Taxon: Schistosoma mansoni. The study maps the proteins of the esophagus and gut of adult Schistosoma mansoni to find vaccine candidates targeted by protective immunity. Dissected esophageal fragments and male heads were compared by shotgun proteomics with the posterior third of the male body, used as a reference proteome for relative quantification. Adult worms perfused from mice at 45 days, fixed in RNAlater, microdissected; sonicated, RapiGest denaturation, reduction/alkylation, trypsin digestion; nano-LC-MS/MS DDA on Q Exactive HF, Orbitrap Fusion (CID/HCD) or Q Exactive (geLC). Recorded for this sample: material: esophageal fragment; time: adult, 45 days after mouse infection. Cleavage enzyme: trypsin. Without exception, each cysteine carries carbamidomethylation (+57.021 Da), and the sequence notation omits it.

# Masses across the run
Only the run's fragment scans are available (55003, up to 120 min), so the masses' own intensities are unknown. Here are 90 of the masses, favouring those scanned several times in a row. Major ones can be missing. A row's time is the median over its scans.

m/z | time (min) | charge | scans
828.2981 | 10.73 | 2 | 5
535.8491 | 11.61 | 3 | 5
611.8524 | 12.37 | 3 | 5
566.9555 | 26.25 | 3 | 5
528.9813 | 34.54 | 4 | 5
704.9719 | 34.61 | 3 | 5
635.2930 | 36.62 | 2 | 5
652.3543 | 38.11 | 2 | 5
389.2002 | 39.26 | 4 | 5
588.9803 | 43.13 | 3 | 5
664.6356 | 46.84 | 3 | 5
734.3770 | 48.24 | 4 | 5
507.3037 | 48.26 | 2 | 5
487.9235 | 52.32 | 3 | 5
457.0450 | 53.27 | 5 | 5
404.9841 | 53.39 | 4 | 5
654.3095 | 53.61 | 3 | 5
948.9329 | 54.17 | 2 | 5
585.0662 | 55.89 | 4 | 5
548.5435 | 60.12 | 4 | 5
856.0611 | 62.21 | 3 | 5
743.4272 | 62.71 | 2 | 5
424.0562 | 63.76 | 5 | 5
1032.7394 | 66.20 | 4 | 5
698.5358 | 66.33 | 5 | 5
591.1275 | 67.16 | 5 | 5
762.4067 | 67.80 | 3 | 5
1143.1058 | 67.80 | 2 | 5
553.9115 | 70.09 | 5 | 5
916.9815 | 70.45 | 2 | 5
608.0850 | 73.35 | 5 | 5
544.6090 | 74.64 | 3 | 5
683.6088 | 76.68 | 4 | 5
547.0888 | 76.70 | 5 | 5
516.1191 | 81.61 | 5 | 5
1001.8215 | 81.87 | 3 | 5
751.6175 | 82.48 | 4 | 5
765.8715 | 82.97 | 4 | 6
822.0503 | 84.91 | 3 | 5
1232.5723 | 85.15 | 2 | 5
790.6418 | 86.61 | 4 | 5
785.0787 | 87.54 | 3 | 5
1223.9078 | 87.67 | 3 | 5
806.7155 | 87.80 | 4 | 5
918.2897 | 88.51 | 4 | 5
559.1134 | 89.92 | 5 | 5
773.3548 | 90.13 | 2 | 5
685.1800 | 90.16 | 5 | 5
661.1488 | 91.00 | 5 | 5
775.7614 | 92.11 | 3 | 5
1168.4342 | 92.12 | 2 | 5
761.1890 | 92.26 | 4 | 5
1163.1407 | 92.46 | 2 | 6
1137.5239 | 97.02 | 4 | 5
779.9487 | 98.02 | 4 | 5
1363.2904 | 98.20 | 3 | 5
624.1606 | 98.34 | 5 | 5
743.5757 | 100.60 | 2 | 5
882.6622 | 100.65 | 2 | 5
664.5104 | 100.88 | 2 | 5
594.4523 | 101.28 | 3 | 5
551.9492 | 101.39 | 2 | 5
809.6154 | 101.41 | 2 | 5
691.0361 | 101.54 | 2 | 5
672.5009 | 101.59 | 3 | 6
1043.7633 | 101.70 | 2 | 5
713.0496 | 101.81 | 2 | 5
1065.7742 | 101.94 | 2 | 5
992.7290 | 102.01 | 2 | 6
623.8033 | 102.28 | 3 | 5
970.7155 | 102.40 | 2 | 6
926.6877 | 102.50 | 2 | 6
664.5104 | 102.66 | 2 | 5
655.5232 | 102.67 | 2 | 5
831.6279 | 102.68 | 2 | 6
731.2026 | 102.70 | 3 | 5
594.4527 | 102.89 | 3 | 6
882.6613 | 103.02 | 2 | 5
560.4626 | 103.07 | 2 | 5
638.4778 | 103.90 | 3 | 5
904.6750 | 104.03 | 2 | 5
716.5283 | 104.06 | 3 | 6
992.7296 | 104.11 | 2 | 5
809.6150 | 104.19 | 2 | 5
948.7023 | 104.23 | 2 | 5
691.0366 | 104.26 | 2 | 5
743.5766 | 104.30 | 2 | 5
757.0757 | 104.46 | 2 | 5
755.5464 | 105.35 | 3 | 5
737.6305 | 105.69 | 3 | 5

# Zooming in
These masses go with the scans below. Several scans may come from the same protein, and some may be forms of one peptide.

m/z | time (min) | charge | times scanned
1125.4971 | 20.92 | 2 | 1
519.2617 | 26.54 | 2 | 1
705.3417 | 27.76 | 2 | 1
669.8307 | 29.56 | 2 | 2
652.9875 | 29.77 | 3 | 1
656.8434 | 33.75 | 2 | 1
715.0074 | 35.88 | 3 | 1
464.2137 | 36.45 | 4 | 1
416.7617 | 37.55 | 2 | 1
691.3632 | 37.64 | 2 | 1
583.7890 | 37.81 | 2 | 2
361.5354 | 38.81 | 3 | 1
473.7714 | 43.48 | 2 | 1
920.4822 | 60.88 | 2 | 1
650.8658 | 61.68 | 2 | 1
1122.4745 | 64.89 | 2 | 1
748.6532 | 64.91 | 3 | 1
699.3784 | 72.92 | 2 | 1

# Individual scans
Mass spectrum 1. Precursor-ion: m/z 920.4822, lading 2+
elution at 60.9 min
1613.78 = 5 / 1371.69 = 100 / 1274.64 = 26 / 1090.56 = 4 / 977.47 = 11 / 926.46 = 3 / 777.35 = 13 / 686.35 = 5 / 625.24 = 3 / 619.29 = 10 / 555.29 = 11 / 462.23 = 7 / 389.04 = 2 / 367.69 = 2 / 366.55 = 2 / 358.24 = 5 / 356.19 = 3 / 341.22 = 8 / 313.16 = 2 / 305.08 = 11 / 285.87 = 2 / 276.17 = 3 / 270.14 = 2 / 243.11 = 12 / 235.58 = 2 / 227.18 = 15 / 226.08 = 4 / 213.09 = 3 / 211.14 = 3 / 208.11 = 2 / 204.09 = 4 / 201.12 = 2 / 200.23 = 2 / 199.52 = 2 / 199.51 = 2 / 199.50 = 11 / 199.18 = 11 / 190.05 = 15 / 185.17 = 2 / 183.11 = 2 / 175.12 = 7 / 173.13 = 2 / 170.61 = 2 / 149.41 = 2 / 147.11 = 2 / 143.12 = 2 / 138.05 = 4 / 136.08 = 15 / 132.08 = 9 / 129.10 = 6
Peak identities: internal-SL-CO 173.13; y1 175.12; internal-SL-H2O 183.11; a2 199.18; internal-SL 201.12; b2 227.18; internal-NQ 243.11; y2 276.17; b3 341.22; internal-LNQ 356.19; y4 462.23; y12(2+) 686.35; y6 777.35; y8 977.47; y9 1090.56; y11 1274.64; y12 1371.69; y14 1613.78
Best match: ILNQPPSLSIWEGETR
Confidence: 99%
Source protein: UBR-type domain-containing protein (A0A3Q0KRH6)

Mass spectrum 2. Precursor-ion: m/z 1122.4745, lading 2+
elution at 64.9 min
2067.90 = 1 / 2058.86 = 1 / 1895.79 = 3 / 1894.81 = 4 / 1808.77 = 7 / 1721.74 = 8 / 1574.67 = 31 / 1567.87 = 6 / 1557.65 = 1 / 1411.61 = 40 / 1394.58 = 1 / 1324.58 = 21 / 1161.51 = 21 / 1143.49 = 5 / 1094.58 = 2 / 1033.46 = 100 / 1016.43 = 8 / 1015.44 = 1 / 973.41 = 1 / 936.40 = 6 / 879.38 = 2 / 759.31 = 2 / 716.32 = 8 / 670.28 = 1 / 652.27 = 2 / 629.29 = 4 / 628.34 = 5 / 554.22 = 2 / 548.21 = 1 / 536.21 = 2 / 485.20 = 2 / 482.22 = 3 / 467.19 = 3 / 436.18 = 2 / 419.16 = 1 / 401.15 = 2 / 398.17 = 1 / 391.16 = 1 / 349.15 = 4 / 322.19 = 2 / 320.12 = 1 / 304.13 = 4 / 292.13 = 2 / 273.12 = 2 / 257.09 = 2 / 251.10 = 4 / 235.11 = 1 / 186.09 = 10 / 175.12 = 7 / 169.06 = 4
Peak identities: b2-NH3 169.06; y1 175.12; b2 186.09; internal-SF 235.11; internal-YS 251.10; internal-QY 292.13; y2 322.19; b3 349.15; internal-SFY 398.17; b4-NH3 419.16; b4 436.18; y3 482.22; internal-YSSF 485.20; y4 629.29; b6-H2O 652.27; b6 670.28; y5 716.32; y6 879.38; y7 936.40; y8-H2O 1015.44; y8-NH3 1016.43; y8 1033.46; y9 1161.51; y10 1324.58; y11-NH3 1394.58; y11 1411.61; y12-NH3 1557.65; y12 1574.67; y13 1721.74; y14 1808.77; y15 1895.79; y16 2058.86
Best match: GQYSSFYSYQPGYSFCFR
Confidence: 99%
Source protein: Tegumental antigen (SmTAL7, I4EC26)

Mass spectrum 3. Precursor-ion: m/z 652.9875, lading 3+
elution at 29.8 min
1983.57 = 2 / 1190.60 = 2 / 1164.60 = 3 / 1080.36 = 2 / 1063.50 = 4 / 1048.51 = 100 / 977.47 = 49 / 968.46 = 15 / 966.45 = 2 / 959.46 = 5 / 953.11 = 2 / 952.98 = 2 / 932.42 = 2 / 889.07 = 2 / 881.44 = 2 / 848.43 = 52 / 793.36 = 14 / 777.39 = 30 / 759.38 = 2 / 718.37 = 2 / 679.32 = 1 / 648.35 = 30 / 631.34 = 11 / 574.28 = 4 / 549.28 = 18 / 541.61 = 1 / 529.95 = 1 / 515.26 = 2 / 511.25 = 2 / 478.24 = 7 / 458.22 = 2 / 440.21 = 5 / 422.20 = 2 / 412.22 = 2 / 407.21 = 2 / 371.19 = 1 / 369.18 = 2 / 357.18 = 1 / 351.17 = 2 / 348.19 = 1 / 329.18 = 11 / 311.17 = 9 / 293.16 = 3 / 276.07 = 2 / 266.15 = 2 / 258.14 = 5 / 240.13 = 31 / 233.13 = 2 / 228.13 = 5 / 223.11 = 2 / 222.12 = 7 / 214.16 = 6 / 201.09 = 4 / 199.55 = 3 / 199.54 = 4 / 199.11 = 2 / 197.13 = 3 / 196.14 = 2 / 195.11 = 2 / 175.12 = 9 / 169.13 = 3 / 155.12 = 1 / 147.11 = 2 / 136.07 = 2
Peak identities: immonium Y 136.07; y1 147.11; y3 348.19; y11-NH3(2+) 574.28; y6 631.34; b6 679.32; y7 718.37; b7 793.36; y8 881.44; y9 968.46; y11 1164.60
Best match: IEHANNNPVSYSPSVSNK
Confidence: 90%
Source protein: Putative cc2d1b protein (G4VPR4)

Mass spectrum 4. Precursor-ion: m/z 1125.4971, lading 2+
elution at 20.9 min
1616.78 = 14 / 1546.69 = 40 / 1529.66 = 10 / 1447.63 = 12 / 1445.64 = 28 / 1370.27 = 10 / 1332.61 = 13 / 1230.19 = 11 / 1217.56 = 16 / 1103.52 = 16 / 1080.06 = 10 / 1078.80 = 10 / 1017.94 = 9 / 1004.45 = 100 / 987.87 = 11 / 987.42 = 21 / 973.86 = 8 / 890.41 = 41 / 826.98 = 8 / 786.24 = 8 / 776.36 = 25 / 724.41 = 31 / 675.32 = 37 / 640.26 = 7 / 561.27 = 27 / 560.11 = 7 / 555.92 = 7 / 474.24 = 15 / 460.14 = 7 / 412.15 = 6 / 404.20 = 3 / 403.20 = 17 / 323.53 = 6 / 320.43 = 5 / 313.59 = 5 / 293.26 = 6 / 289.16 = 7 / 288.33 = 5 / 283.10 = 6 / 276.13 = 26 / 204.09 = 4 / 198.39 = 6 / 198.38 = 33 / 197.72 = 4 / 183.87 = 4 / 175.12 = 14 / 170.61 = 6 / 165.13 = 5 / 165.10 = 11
Peak identities: y1 175.12; b2 276.13; y2 289.16; y3 403.20; y4 474.24; y5 561.27; y6 675.32; y7 776.36; y8 890.41; y9-NH3 987.42; y9 1004.45; y10 1103.52; y11 1217.56; y13 1445.64; y14-NH3 1529.66; y14 1546.69
Best match: FQENGQTNNNVNNTNSANNR
Confidence: 99%
Source protein: Tegumental antigen (SmTAL7, I4EC26)

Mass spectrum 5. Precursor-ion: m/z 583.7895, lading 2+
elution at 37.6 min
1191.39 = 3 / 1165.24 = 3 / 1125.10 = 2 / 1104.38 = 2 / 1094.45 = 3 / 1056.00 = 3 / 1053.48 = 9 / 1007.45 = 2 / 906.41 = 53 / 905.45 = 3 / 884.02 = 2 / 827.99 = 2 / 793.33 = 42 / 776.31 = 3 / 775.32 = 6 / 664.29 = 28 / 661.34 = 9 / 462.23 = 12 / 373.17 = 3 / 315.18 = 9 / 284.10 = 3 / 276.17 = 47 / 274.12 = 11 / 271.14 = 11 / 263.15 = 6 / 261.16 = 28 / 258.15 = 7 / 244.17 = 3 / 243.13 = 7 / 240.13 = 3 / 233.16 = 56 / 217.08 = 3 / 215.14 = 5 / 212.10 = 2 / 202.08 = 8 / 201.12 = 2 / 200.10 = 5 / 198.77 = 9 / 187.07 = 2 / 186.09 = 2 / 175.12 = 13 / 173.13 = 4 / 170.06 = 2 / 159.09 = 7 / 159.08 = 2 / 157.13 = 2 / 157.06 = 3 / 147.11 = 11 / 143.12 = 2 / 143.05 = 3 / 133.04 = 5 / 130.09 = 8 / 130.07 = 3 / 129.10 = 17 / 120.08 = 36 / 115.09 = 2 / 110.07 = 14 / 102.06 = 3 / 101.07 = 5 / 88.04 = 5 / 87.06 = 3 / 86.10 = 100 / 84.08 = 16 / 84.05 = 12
Peak identities: immonium E-H2O 84.05; immonium L/I 86.10; immonium D 88.04; immonium E 102.06; immonium F 120.08; internal-DA-CO 159.08; y1 175.12; internal-DA 187.07; internal-IE-CO 215.14; internal-ES 217.08; a2 233.16; internal-IE 243.13; b2 261.16; y2 276.17; y4 462.23; y6 664.29; y7-H2O 775.32; y7 793.33; y8 906.41; y9 1053.48
Best match: IFIESDADTR
Confidence: 99%
Source protein: uridine/cytidine kinase (G4LVP0)

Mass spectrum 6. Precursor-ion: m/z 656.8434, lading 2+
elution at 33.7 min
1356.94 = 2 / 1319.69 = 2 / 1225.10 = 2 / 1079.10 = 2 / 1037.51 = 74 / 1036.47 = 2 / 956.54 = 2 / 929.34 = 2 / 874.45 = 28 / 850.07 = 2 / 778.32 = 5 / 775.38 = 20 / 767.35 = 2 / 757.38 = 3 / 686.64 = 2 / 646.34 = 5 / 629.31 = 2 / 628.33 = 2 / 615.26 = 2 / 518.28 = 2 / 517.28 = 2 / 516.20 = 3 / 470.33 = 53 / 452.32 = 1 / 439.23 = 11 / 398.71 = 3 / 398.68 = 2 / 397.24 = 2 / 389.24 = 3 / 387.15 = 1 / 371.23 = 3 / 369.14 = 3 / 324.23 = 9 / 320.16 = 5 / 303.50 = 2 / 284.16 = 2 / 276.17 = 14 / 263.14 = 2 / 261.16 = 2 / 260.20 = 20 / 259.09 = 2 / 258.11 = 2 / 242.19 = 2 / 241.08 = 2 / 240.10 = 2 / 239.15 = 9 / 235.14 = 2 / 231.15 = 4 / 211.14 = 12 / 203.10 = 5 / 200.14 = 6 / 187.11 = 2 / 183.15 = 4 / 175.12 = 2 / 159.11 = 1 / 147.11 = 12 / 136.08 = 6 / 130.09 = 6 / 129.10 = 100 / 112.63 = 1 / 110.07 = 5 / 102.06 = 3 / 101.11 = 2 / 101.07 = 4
Peak identities: immonium Q 101.07; immonium K 101.11; immonium E 102.06; y1-H2O 129.10; y1-NH3 130.09; immonium Y 136.08; y1 147.11; internal-YV-CO 235.14; internal-EQ-H2O 240.10; internal-EE-H2O 241.08; y2-H2O 242.19; internal-EQ 258.11; internal-EE 259.09; y2 260.20; internal-YV 263.14; b2 276.17; internal-EQE-H2O 369.14; y3-H2O 371.23; internal-EQE 387.15; y3 389.24; b3 439.23; internal-EQEE 516.20; y4 518.28; y5-H2O 628.33; y5-NH3 629.31; y5 646.34; y6-H2O 757.38; y6 775.38; y7 874.45; b8-NH3 1036.47; y8 1037.51
Best match: FKYVEQEELK
Confidence: 99%
Source protein: Tegumental antigen (SmTAL7, I4EC26)

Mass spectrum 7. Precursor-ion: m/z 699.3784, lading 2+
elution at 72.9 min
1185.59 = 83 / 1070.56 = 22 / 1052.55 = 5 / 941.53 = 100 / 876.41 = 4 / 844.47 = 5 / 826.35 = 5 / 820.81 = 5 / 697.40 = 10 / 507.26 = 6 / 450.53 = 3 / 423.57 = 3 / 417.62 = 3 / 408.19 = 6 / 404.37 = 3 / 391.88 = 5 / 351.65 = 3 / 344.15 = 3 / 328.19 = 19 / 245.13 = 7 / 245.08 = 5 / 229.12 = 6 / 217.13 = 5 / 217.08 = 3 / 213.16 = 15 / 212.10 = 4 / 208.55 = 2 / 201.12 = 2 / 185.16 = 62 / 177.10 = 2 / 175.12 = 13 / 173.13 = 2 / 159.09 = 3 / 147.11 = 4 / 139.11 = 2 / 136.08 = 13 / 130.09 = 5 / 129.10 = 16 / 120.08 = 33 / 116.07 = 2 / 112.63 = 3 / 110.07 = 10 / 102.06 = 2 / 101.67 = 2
Peak identities: immonium E 102.06; immonium F 120.08; immonium Y 136.08; y1 175.12; a2 185.16; internal-ID-CO 201.12; b2 213.16; internal-DE-CO 217.08; internal-PF-CO 217.13; internal-ID 229.12; internal-DE 245.08; internal-PF 245.13; b3 328.19; internal-PFY 408.19; internal-PFYV 507.26; y5 697.40; y6 844.47; y7 941.53; y8-H2O 1052.55; y8 1070.56; y9 1185.59
Best match: VIDEPFYVIFR
Confidence: 99%
Source protein: UBR-type domain-containing protein (A0A3Q0KRH6)

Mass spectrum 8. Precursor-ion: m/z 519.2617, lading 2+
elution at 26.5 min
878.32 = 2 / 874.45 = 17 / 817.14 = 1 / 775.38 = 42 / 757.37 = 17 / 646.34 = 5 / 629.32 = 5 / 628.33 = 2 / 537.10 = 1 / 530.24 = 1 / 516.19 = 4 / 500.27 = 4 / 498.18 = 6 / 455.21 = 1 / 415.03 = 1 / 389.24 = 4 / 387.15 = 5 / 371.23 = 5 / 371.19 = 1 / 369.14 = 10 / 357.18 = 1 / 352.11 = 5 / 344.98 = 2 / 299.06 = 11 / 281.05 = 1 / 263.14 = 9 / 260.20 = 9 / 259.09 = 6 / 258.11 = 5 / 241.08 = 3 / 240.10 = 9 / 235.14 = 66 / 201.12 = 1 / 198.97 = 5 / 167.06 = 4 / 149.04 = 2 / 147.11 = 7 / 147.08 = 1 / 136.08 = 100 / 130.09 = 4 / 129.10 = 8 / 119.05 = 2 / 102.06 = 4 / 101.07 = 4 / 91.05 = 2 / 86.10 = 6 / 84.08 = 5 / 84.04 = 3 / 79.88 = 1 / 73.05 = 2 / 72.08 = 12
Against scan 6, the neutral mass is about 275.16 Da lighter. The peaks in common include that scan's y1, y2, y3, y5, y6 and y7.
Peak identities: immonium V 72.08; immonium E-H2O 84.04; immonium K-NH3 84.08; immonium L/I 86.10; immonium Q 101.07; immonium E 102.06; y1-H2O 129.10; y1-NH3 130.09; immonium Y 136.08; y1 147.11; a2 235.14; internal-EQ-H2O 240.10; internal-EE-H2O 241.08; internal-EQ 258.11; internal-EE 259.09; y2 260.20; b2 263.14; internal-VEQ 357.18; internal-EQE-H2O 369.14; y3-H2O 371.23; internal-EQE 387.15; y3 389.24; y4-H2O 500.27; internal-EQEE 516.19; y5-H2O 628.33; y5-NH3 629.32; y5 646.34; y6-H2O 757.37; y6 775.38; y7 874.45
Best match: YVEQEELK
Confidence: 99%
Source protein: Tegumental antigen (SmTAL7, I4EC26)

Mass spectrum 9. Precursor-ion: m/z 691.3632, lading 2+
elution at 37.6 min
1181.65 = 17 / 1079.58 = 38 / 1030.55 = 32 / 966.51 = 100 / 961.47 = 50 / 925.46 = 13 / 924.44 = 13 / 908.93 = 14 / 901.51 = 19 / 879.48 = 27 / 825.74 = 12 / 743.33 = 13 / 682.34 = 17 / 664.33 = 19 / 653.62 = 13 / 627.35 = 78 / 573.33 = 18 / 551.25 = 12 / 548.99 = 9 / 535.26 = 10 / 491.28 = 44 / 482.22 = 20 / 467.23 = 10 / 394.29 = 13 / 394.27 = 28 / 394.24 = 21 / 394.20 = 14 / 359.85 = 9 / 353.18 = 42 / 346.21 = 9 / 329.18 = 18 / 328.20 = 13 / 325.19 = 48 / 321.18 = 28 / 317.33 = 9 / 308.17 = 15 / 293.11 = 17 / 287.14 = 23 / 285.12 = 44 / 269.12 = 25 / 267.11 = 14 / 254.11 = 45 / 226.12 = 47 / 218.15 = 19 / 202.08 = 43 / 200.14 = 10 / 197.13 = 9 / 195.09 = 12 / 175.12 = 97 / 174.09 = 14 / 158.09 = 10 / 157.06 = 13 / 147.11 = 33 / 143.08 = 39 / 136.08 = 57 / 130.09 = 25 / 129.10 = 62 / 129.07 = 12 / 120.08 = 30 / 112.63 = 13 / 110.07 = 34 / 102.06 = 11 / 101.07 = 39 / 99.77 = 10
Peak identities: y1-H2O 129.10; y1-NH3 130.09; y1 147.11; a2 174.09; b2 202.08; b3-H2O 285.12; y3 321.18; y5 491.28; y9 879.48; y10 966.51
Best match: NSTLSSTSIGLSSK
Confidence: 99%
Source protein: UBR-type domain-containing protein (A0A3Q0KRH6)

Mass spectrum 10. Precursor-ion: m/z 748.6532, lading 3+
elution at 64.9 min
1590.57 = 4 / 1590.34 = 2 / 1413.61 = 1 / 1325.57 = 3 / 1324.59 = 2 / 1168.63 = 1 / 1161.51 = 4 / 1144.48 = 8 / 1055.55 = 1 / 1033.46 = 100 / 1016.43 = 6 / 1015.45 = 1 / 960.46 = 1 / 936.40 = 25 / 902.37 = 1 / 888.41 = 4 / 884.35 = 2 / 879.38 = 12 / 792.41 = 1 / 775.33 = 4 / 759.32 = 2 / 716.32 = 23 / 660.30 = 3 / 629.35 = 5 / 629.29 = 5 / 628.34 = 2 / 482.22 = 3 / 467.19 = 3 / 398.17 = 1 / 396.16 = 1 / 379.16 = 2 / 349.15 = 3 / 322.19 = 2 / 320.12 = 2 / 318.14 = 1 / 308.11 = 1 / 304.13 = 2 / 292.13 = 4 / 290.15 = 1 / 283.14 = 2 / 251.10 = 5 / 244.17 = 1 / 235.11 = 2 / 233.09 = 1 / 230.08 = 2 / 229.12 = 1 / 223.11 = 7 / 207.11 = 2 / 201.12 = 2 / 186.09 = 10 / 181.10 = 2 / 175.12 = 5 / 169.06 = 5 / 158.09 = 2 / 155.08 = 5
The same neutral mass as scan 2, in a different charge state and at about the same time. The peaks in common include that scan's y3, y4, y5, y6, y7, y8, y9 and y10.
Peak identities: internal-PG 155.08; a2 158.09; b2-NH3 169.06; y1 175.12; b2 186.09; internal-SF-CO 207.11; internal-YS-CO 223.11; internal-YS-H2O 233.09; internal-SF 235.11; internal-YS 251.10; internal-QY 292.13; internal-FC 308.11; internal-PGY 318.14; y2 322.19; b3 349.15; internal-QYS 379.16; internal-SFY 398.17; y3 482.22; y4 629.29; y5 716.32; y6 879.38; b8-H2O 902.37; y7 936.40; y8-H2O 1015.45; y8-NH3 1016.43; y8 1033.46; y9-NH3 1144.48; y9 1161.51; y10 1324.59
Best match: GQYSSFYSYQPGYSFCFR
Confidence: 99%
Source protein: Tegumental antigen (SmTAL7, I4EC26)

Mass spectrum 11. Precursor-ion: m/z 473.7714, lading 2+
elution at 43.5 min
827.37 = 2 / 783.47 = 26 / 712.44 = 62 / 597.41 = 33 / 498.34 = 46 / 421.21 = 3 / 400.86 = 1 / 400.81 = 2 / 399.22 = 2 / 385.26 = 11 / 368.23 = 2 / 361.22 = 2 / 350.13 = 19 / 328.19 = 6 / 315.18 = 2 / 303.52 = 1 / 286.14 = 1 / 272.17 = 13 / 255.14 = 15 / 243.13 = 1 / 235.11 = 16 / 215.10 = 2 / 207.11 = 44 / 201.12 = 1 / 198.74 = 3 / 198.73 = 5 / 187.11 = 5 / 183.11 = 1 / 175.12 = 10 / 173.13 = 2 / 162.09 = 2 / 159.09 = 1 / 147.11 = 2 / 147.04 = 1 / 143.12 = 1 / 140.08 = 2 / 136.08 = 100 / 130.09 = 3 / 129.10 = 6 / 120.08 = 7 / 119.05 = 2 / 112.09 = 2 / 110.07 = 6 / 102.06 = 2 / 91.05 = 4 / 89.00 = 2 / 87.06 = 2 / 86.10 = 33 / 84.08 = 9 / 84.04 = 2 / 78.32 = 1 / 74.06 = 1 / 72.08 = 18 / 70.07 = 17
Peak identities: immonium P 70.07; immonium V 72.08; immonium L/I 86.10; immonium R-NH3 112.09; immonium Y 136.08; y1 175.12; internal-DV-CO 187.11; a2 207.11; internal-DV 215.10; b2 235.11; y2-NH3 255.14; y2 272.17; internal-ADV 286.14; internal-DVI 328.19; b3 350.13; y3-NH3 368.23; y3 385.26; internal-ADVI 399.22; y4 498.34; y5 597.41; y6 712.44; y7 783.47
Best match: YADVILPR
Confidence: 99%
Source protein: uridine/cytidine kinase (G4LVP0)

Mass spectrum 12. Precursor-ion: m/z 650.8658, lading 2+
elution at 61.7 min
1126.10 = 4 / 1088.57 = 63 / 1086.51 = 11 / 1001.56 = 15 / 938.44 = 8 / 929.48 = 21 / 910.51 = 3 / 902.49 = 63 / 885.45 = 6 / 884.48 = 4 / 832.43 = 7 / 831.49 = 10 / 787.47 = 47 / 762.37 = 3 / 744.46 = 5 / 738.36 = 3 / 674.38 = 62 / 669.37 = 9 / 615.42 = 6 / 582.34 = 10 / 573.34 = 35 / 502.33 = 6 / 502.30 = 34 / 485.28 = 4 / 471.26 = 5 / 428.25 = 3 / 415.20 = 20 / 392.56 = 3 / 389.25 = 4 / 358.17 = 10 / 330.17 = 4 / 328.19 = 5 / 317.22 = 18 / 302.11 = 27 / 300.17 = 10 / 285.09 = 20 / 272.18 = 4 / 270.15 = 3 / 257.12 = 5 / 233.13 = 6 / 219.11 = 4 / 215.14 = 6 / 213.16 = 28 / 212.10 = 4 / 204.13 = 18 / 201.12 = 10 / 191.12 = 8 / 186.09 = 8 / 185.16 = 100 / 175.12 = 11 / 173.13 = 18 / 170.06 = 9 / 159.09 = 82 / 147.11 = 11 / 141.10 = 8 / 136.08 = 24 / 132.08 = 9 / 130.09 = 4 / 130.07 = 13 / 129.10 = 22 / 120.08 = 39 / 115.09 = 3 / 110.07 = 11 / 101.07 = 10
Peak identities: immonium Q 101.07; y1-H2O 129.10; y1-NH3 130.09; y1 147.11; immonium W 159.09; a2 185.16; internal-GQ 186.09; y2 204.13; b2 213.16; internal-LT 215.14; internal-AGQ 257.12; internal-LW-CO 272.18; internal-LW 300.17; internal-WD 302.11; y3 317.22; internal-DLT 330.17; internal-TAGQ 358.17; internal-LWD 415.20; y4-NH3 428.25; y5 502.30; y6 573.34; y7 674.38; y8 787.47; y9-H2O 884.48; y9 902.49; y10 1088.57
Best match: VLWDLTAGQLGK
Confidence: 99%
Source protein: Neuroendocrine differentiation factor, putative (G4LYN1)

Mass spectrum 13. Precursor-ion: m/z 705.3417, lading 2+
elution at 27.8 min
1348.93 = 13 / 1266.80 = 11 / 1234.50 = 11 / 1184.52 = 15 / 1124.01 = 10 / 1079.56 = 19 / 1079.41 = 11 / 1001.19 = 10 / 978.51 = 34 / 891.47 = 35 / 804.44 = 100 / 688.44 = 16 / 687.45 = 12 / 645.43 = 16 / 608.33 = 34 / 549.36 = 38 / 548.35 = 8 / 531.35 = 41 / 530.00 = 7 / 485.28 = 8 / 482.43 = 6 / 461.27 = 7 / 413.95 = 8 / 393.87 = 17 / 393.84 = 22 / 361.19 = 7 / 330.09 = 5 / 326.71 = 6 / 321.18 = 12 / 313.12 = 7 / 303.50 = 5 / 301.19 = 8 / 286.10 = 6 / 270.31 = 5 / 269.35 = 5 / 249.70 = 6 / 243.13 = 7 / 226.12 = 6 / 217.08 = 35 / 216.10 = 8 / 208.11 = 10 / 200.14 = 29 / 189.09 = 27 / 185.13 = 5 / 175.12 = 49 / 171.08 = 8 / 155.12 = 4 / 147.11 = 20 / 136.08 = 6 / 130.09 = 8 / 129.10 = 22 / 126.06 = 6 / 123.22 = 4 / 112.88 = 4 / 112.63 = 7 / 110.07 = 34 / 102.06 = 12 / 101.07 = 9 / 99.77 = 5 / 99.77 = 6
Peak identities: immonium E 102.06; y1-H2O 129.10; y1-NH3 130.09; y1 147.11; a2 189.09; b2 217.08; b3-H2O 313.12; y3 321.18; y6 608.33; y8 804.44; y9 891.47; y10 978.51; y11 1079.56
Best match: SENTSSPVSSISSK
Confidence: 99%
Source protein: Putative cc2d1b protein (G4VPR4)

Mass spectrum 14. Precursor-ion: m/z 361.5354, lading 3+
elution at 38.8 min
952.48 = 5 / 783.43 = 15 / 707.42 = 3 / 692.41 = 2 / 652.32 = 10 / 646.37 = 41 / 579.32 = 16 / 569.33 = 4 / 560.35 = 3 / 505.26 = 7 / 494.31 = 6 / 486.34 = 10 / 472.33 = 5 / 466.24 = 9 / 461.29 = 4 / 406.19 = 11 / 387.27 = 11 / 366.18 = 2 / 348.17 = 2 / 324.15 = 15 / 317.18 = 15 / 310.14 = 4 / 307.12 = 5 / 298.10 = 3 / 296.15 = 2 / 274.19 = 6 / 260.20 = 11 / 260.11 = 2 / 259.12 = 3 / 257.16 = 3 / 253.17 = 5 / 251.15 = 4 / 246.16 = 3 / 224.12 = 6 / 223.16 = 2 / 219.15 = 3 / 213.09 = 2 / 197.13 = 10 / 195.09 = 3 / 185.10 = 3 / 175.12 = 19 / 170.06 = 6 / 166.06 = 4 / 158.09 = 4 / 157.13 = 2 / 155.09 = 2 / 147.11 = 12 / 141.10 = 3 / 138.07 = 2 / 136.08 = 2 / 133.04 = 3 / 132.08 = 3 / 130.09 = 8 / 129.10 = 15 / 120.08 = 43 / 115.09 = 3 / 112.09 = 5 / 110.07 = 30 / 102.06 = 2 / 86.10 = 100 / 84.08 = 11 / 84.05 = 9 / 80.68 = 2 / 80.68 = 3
Peak identities: immonium L/I 86.10; immonium H 110.07; immonium R-NH3 112.09; immonium C(cam) 133.04; y1-NH3 158.09; y1 175.12; y2-NH3 257.16; internal-CV 260.11; y2 274.19; internal-WH-CO 296.15; internal-HC 298.10; internal-WH 324.15; y3 387.27; y4 486.34; y5 646.37; y6 783.43; y7-NH3 952.48
Best match: LWHCVIVR
Confidence: 99%
Source protein: Tegumental antigen (SmTAL7, I4EC26)

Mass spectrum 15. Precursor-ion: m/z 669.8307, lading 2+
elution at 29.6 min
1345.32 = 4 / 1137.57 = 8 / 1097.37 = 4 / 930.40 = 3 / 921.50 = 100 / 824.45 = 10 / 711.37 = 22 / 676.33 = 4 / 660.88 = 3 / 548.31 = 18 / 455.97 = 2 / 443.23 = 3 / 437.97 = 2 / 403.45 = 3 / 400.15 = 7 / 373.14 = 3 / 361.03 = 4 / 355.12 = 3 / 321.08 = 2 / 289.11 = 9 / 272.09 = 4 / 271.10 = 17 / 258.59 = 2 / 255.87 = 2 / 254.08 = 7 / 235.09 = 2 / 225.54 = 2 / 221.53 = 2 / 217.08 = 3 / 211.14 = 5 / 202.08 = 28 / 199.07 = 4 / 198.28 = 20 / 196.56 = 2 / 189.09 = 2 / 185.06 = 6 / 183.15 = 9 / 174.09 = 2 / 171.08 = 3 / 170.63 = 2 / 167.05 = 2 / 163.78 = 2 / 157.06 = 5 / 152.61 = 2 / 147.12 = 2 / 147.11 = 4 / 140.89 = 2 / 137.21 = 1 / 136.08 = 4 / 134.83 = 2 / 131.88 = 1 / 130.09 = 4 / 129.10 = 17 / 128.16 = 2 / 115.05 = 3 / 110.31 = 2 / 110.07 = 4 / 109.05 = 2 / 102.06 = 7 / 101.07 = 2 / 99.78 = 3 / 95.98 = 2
Peak identities: immonium Q 101.07; immonium E 102.06; y1-H2O 129.10; y1-NH3 130.09; immonium Y 136.08; y1 147.11; a2 174.09; internal-PI-CO 183.15; b2-NH3 185.06; internal-SE-CO 189.09; internal-SE-H2O 199.07; b2 202.08; internal-PI 211.14; internal-SE 217.08; b3-H2O 271.10; b3-NH3 272.09; b3 289.11; b4-H2O 400.15; y5 548.31; internal-PIYSQS 676.33; y6 711.37; y7 824.45; y8 921.50; y10 1137.57
Best match: SNSEPIYSQSVK
Confidence: 99%
Source protein: Putative cc2d1b protein (G4VPR4)

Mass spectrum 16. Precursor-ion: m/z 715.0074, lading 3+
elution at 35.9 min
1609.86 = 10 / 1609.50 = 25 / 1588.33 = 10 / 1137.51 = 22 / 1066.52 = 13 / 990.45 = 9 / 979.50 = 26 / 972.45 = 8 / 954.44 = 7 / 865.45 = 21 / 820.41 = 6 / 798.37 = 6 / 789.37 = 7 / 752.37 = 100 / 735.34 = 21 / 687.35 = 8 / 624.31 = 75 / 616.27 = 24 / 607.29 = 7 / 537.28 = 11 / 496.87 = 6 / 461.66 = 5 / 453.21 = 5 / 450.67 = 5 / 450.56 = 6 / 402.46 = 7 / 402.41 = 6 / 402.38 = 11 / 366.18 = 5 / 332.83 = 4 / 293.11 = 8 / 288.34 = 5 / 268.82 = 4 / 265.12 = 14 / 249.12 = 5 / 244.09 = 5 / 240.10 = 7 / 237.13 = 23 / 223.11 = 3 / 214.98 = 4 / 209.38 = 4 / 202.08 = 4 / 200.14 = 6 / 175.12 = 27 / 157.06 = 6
Peak identities: y1 175.12; internal-SN 202.08; b2 237.13; internal-TF 249.12; b3 366.18; b4 453.21; y4 537.28; y5-NH3 607.29; b5 616.27; y5 624.31; y6-NH3 735.34; y6 752.37; b7-H2O 798.37; y7 865.45; y8 979.50; b9 990.45
Best match: VHESYVTSSSSNLQSNTFR
Confidence: 99%
Source protein: UBR-type domain-containing protein (A0A3Q0KRH6)

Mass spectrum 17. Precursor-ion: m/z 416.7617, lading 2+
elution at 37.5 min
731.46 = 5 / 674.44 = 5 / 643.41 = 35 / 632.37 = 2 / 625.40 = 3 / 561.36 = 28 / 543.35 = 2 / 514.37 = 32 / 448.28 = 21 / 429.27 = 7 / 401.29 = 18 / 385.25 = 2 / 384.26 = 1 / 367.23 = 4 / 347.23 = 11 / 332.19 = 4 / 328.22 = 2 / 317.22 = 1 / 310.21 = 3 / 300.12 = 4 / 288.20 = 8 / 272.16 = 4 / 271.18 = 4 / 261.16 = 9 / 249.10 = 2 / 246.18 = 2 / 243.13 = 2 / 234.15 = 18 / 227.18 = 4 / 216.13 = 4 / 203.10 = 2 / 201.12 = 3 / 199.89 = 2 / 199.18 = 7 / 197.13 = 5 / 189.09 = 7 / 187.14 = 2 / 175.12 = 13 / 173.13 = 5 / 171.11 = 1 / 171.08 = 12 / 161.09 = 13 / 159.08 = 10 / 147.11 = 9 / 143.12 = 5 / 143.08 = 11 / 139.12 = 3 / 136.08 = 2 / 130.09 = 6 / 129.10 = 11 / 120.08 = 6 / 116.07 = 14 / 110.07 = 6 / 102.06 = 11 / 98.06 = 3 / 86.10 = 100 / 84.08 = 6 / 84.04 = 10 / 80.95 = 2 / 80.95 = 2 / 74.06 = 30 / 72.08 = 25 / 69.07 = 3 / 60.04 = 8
Peak identities: immonium S 60.04; a1 74.06; immonium K-NH3 84.08; immonium L/I 86.10; y1-H2O 129.10; y1-NH3 130.09; internal-GI-CO 143.12; y1 147.11; b2 159.08; internal-GI 171.11; internal-LS-CO 173.13; internal-II-CO 199.18; internal-LS 201.12; y2-H2O 216.13; internal-II 227.18; y2 234.15; b3 272.16; internal-IIT-H2O 310.21; internal-IIT 328.22; y3 347.23; b4-H2O 367.23; b4 385.25; y4 448.28; y5-H2O 543.35; y5 561.36; y6 674.44; y7 731.46
Best match: TGIITLSK
Confidence: 99%
Source protein: Tegumental antigen (SmTAL7, I4EC26)

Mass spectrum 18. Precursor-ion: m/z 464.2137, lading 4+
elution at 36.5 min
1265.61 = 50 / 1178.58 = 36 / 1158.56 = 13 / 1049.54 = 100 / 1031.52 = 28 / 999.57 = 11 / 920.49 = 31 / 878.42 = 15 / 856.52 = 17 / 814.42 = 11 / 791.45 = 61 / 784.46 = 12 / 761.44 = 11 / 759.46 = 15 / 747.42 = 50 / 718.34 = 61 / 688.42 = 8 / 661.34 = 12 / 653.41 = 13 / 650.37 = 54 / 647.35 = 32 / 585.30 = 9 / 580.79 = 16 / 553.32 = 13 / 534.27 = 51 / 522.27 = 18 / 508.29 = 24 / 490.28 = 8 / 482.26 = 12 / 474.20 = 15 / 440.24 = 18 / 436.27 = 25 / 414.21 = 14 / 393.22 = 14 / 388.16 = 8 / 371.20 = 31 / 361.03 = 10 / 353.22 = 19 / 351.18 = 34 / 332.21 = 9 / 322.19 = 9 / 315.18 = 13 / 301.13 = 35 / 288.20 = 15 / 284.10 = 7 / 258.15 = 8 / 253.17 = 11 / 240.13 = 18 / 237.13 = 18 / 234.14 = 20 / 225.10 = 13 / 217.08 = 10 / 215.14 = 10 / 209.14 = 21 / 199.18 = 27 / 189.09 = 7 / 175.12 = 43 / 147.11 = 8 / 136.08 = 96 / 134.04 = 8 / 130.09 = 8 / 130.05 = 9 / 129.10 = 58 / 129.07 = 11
Peak identities: y1 175.12; y2 322.19; y3 393.22; b4-H2O 474.20; y4 522.27; y9(2+) 580.79; y5-NH3 661.34; y6 791.45; y7 920.49; y8-H2O 1031.52; y8 1049.54
Best match: M[+15.9949]KDTDSE[-18.0106]EEIREAFR
Confidence: 45%
Other possibilities: M[+15.9949]KD[-18.0106]TDSEEEIREAFR (10%); M[+15.9949]KDT[-18.0106]DSEEEIREAFR (10%); M[+15.9949]KDTD[-18.0106]SEEEIREAFR (10%); anything else (25%)
Source protein: Calmodulin 2 (E9LZR8), if the peptide is right

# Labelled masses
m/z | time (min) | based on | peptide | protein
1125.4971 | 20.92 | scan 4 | FQENGQTNNNVNNTNSANNR | SmTAL7
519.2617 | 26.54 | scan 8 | YVEQEELK | SmTAL7
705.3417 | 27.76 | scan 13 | SENTSSPVSSISSK | Putative cc2d1b protein (G4VPR4)
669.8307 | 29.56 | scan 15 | SNSEPIYSQSVK | Putative cc2d1b protein (G4VPR4)
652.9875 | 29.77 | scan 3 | IEHANNNPVSYSPSVSNK | Putative cc2d1b protein (G4VPR4)
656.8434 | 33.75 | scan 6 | FKYVEQEELK | SmTAL7
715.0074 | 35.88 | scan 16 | VHESYVTSSSSNLQSNTFR | UBR-type domain-containing protein (A0A3Q0KRH6)
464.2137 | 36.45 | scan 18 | M[+15.9949]KDTDSE[-18.0106]EEIREAFR (only a guess) | Calmodulin 2 (E9LZR8), if the peptide is right
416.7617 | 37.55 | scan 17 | TGIITLSK | SmTAL7
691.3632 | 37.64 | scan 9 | NSTLSSTSIGLSSK | UBR-type domain-containing protein (A0A3Q0KRH6)
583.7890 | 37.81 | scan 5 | IFIESDADTR | uridine/cytidine kinase (G4LVP0)
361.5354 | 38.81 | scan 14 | LWHCVIVR | SmTAL7
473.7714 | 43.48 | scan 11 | YADVILPR | uridine/cytidine kinase (G4LVP0)
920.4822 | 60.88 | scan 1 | ILNQPPSLSIWEGETR | UBR-type domain-containing protein (A0A3Q0KRH6)
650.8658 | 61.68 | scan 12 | VLWDLTAGQLGK | Neuroendocrine differentiation factor, putative (G4LYN1)
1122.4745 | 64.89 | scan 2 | GQYSSFYSYQPGYSFCFR | SmTAL7
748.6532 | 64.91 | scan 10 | GQYSSFYSYQPGYSFCFR | SmTAL7
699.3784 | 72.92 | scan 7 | VIDEPFYVIFR | UBR-type domain-containing protein (A0A3Q0KRH6)

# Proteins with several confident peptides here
- Scans 1, 7, 9 and 16: 4 peptides of UBR-type domain-containing protein (A0A3Q0KRH6). These scans cover residues 3945-3958, 4881-4896, 5208-5226 and 6638-6648 of its 8950 residues.
- Scans 2, 4, 6, 8, 10, 14 and 17: 6 peptides of Tegumental antigen (SmTAL7, I4EC26). These scans cover residues 53-60, 74-83, 98-117 and 176-201 of its 215 residues.
- Scans 3, 13 and 15: 3 peptides of Putative cc2d1b protein (G4VPR4). These scans cover residues 670-681, 819-832 and 842-859 of its 880 residues.
- Scans 5 and 11: 2 peptides of uridine/cytidine kinase (G4LVP0). These scans cover residues 139-148 and 189-196 of its 245 residues.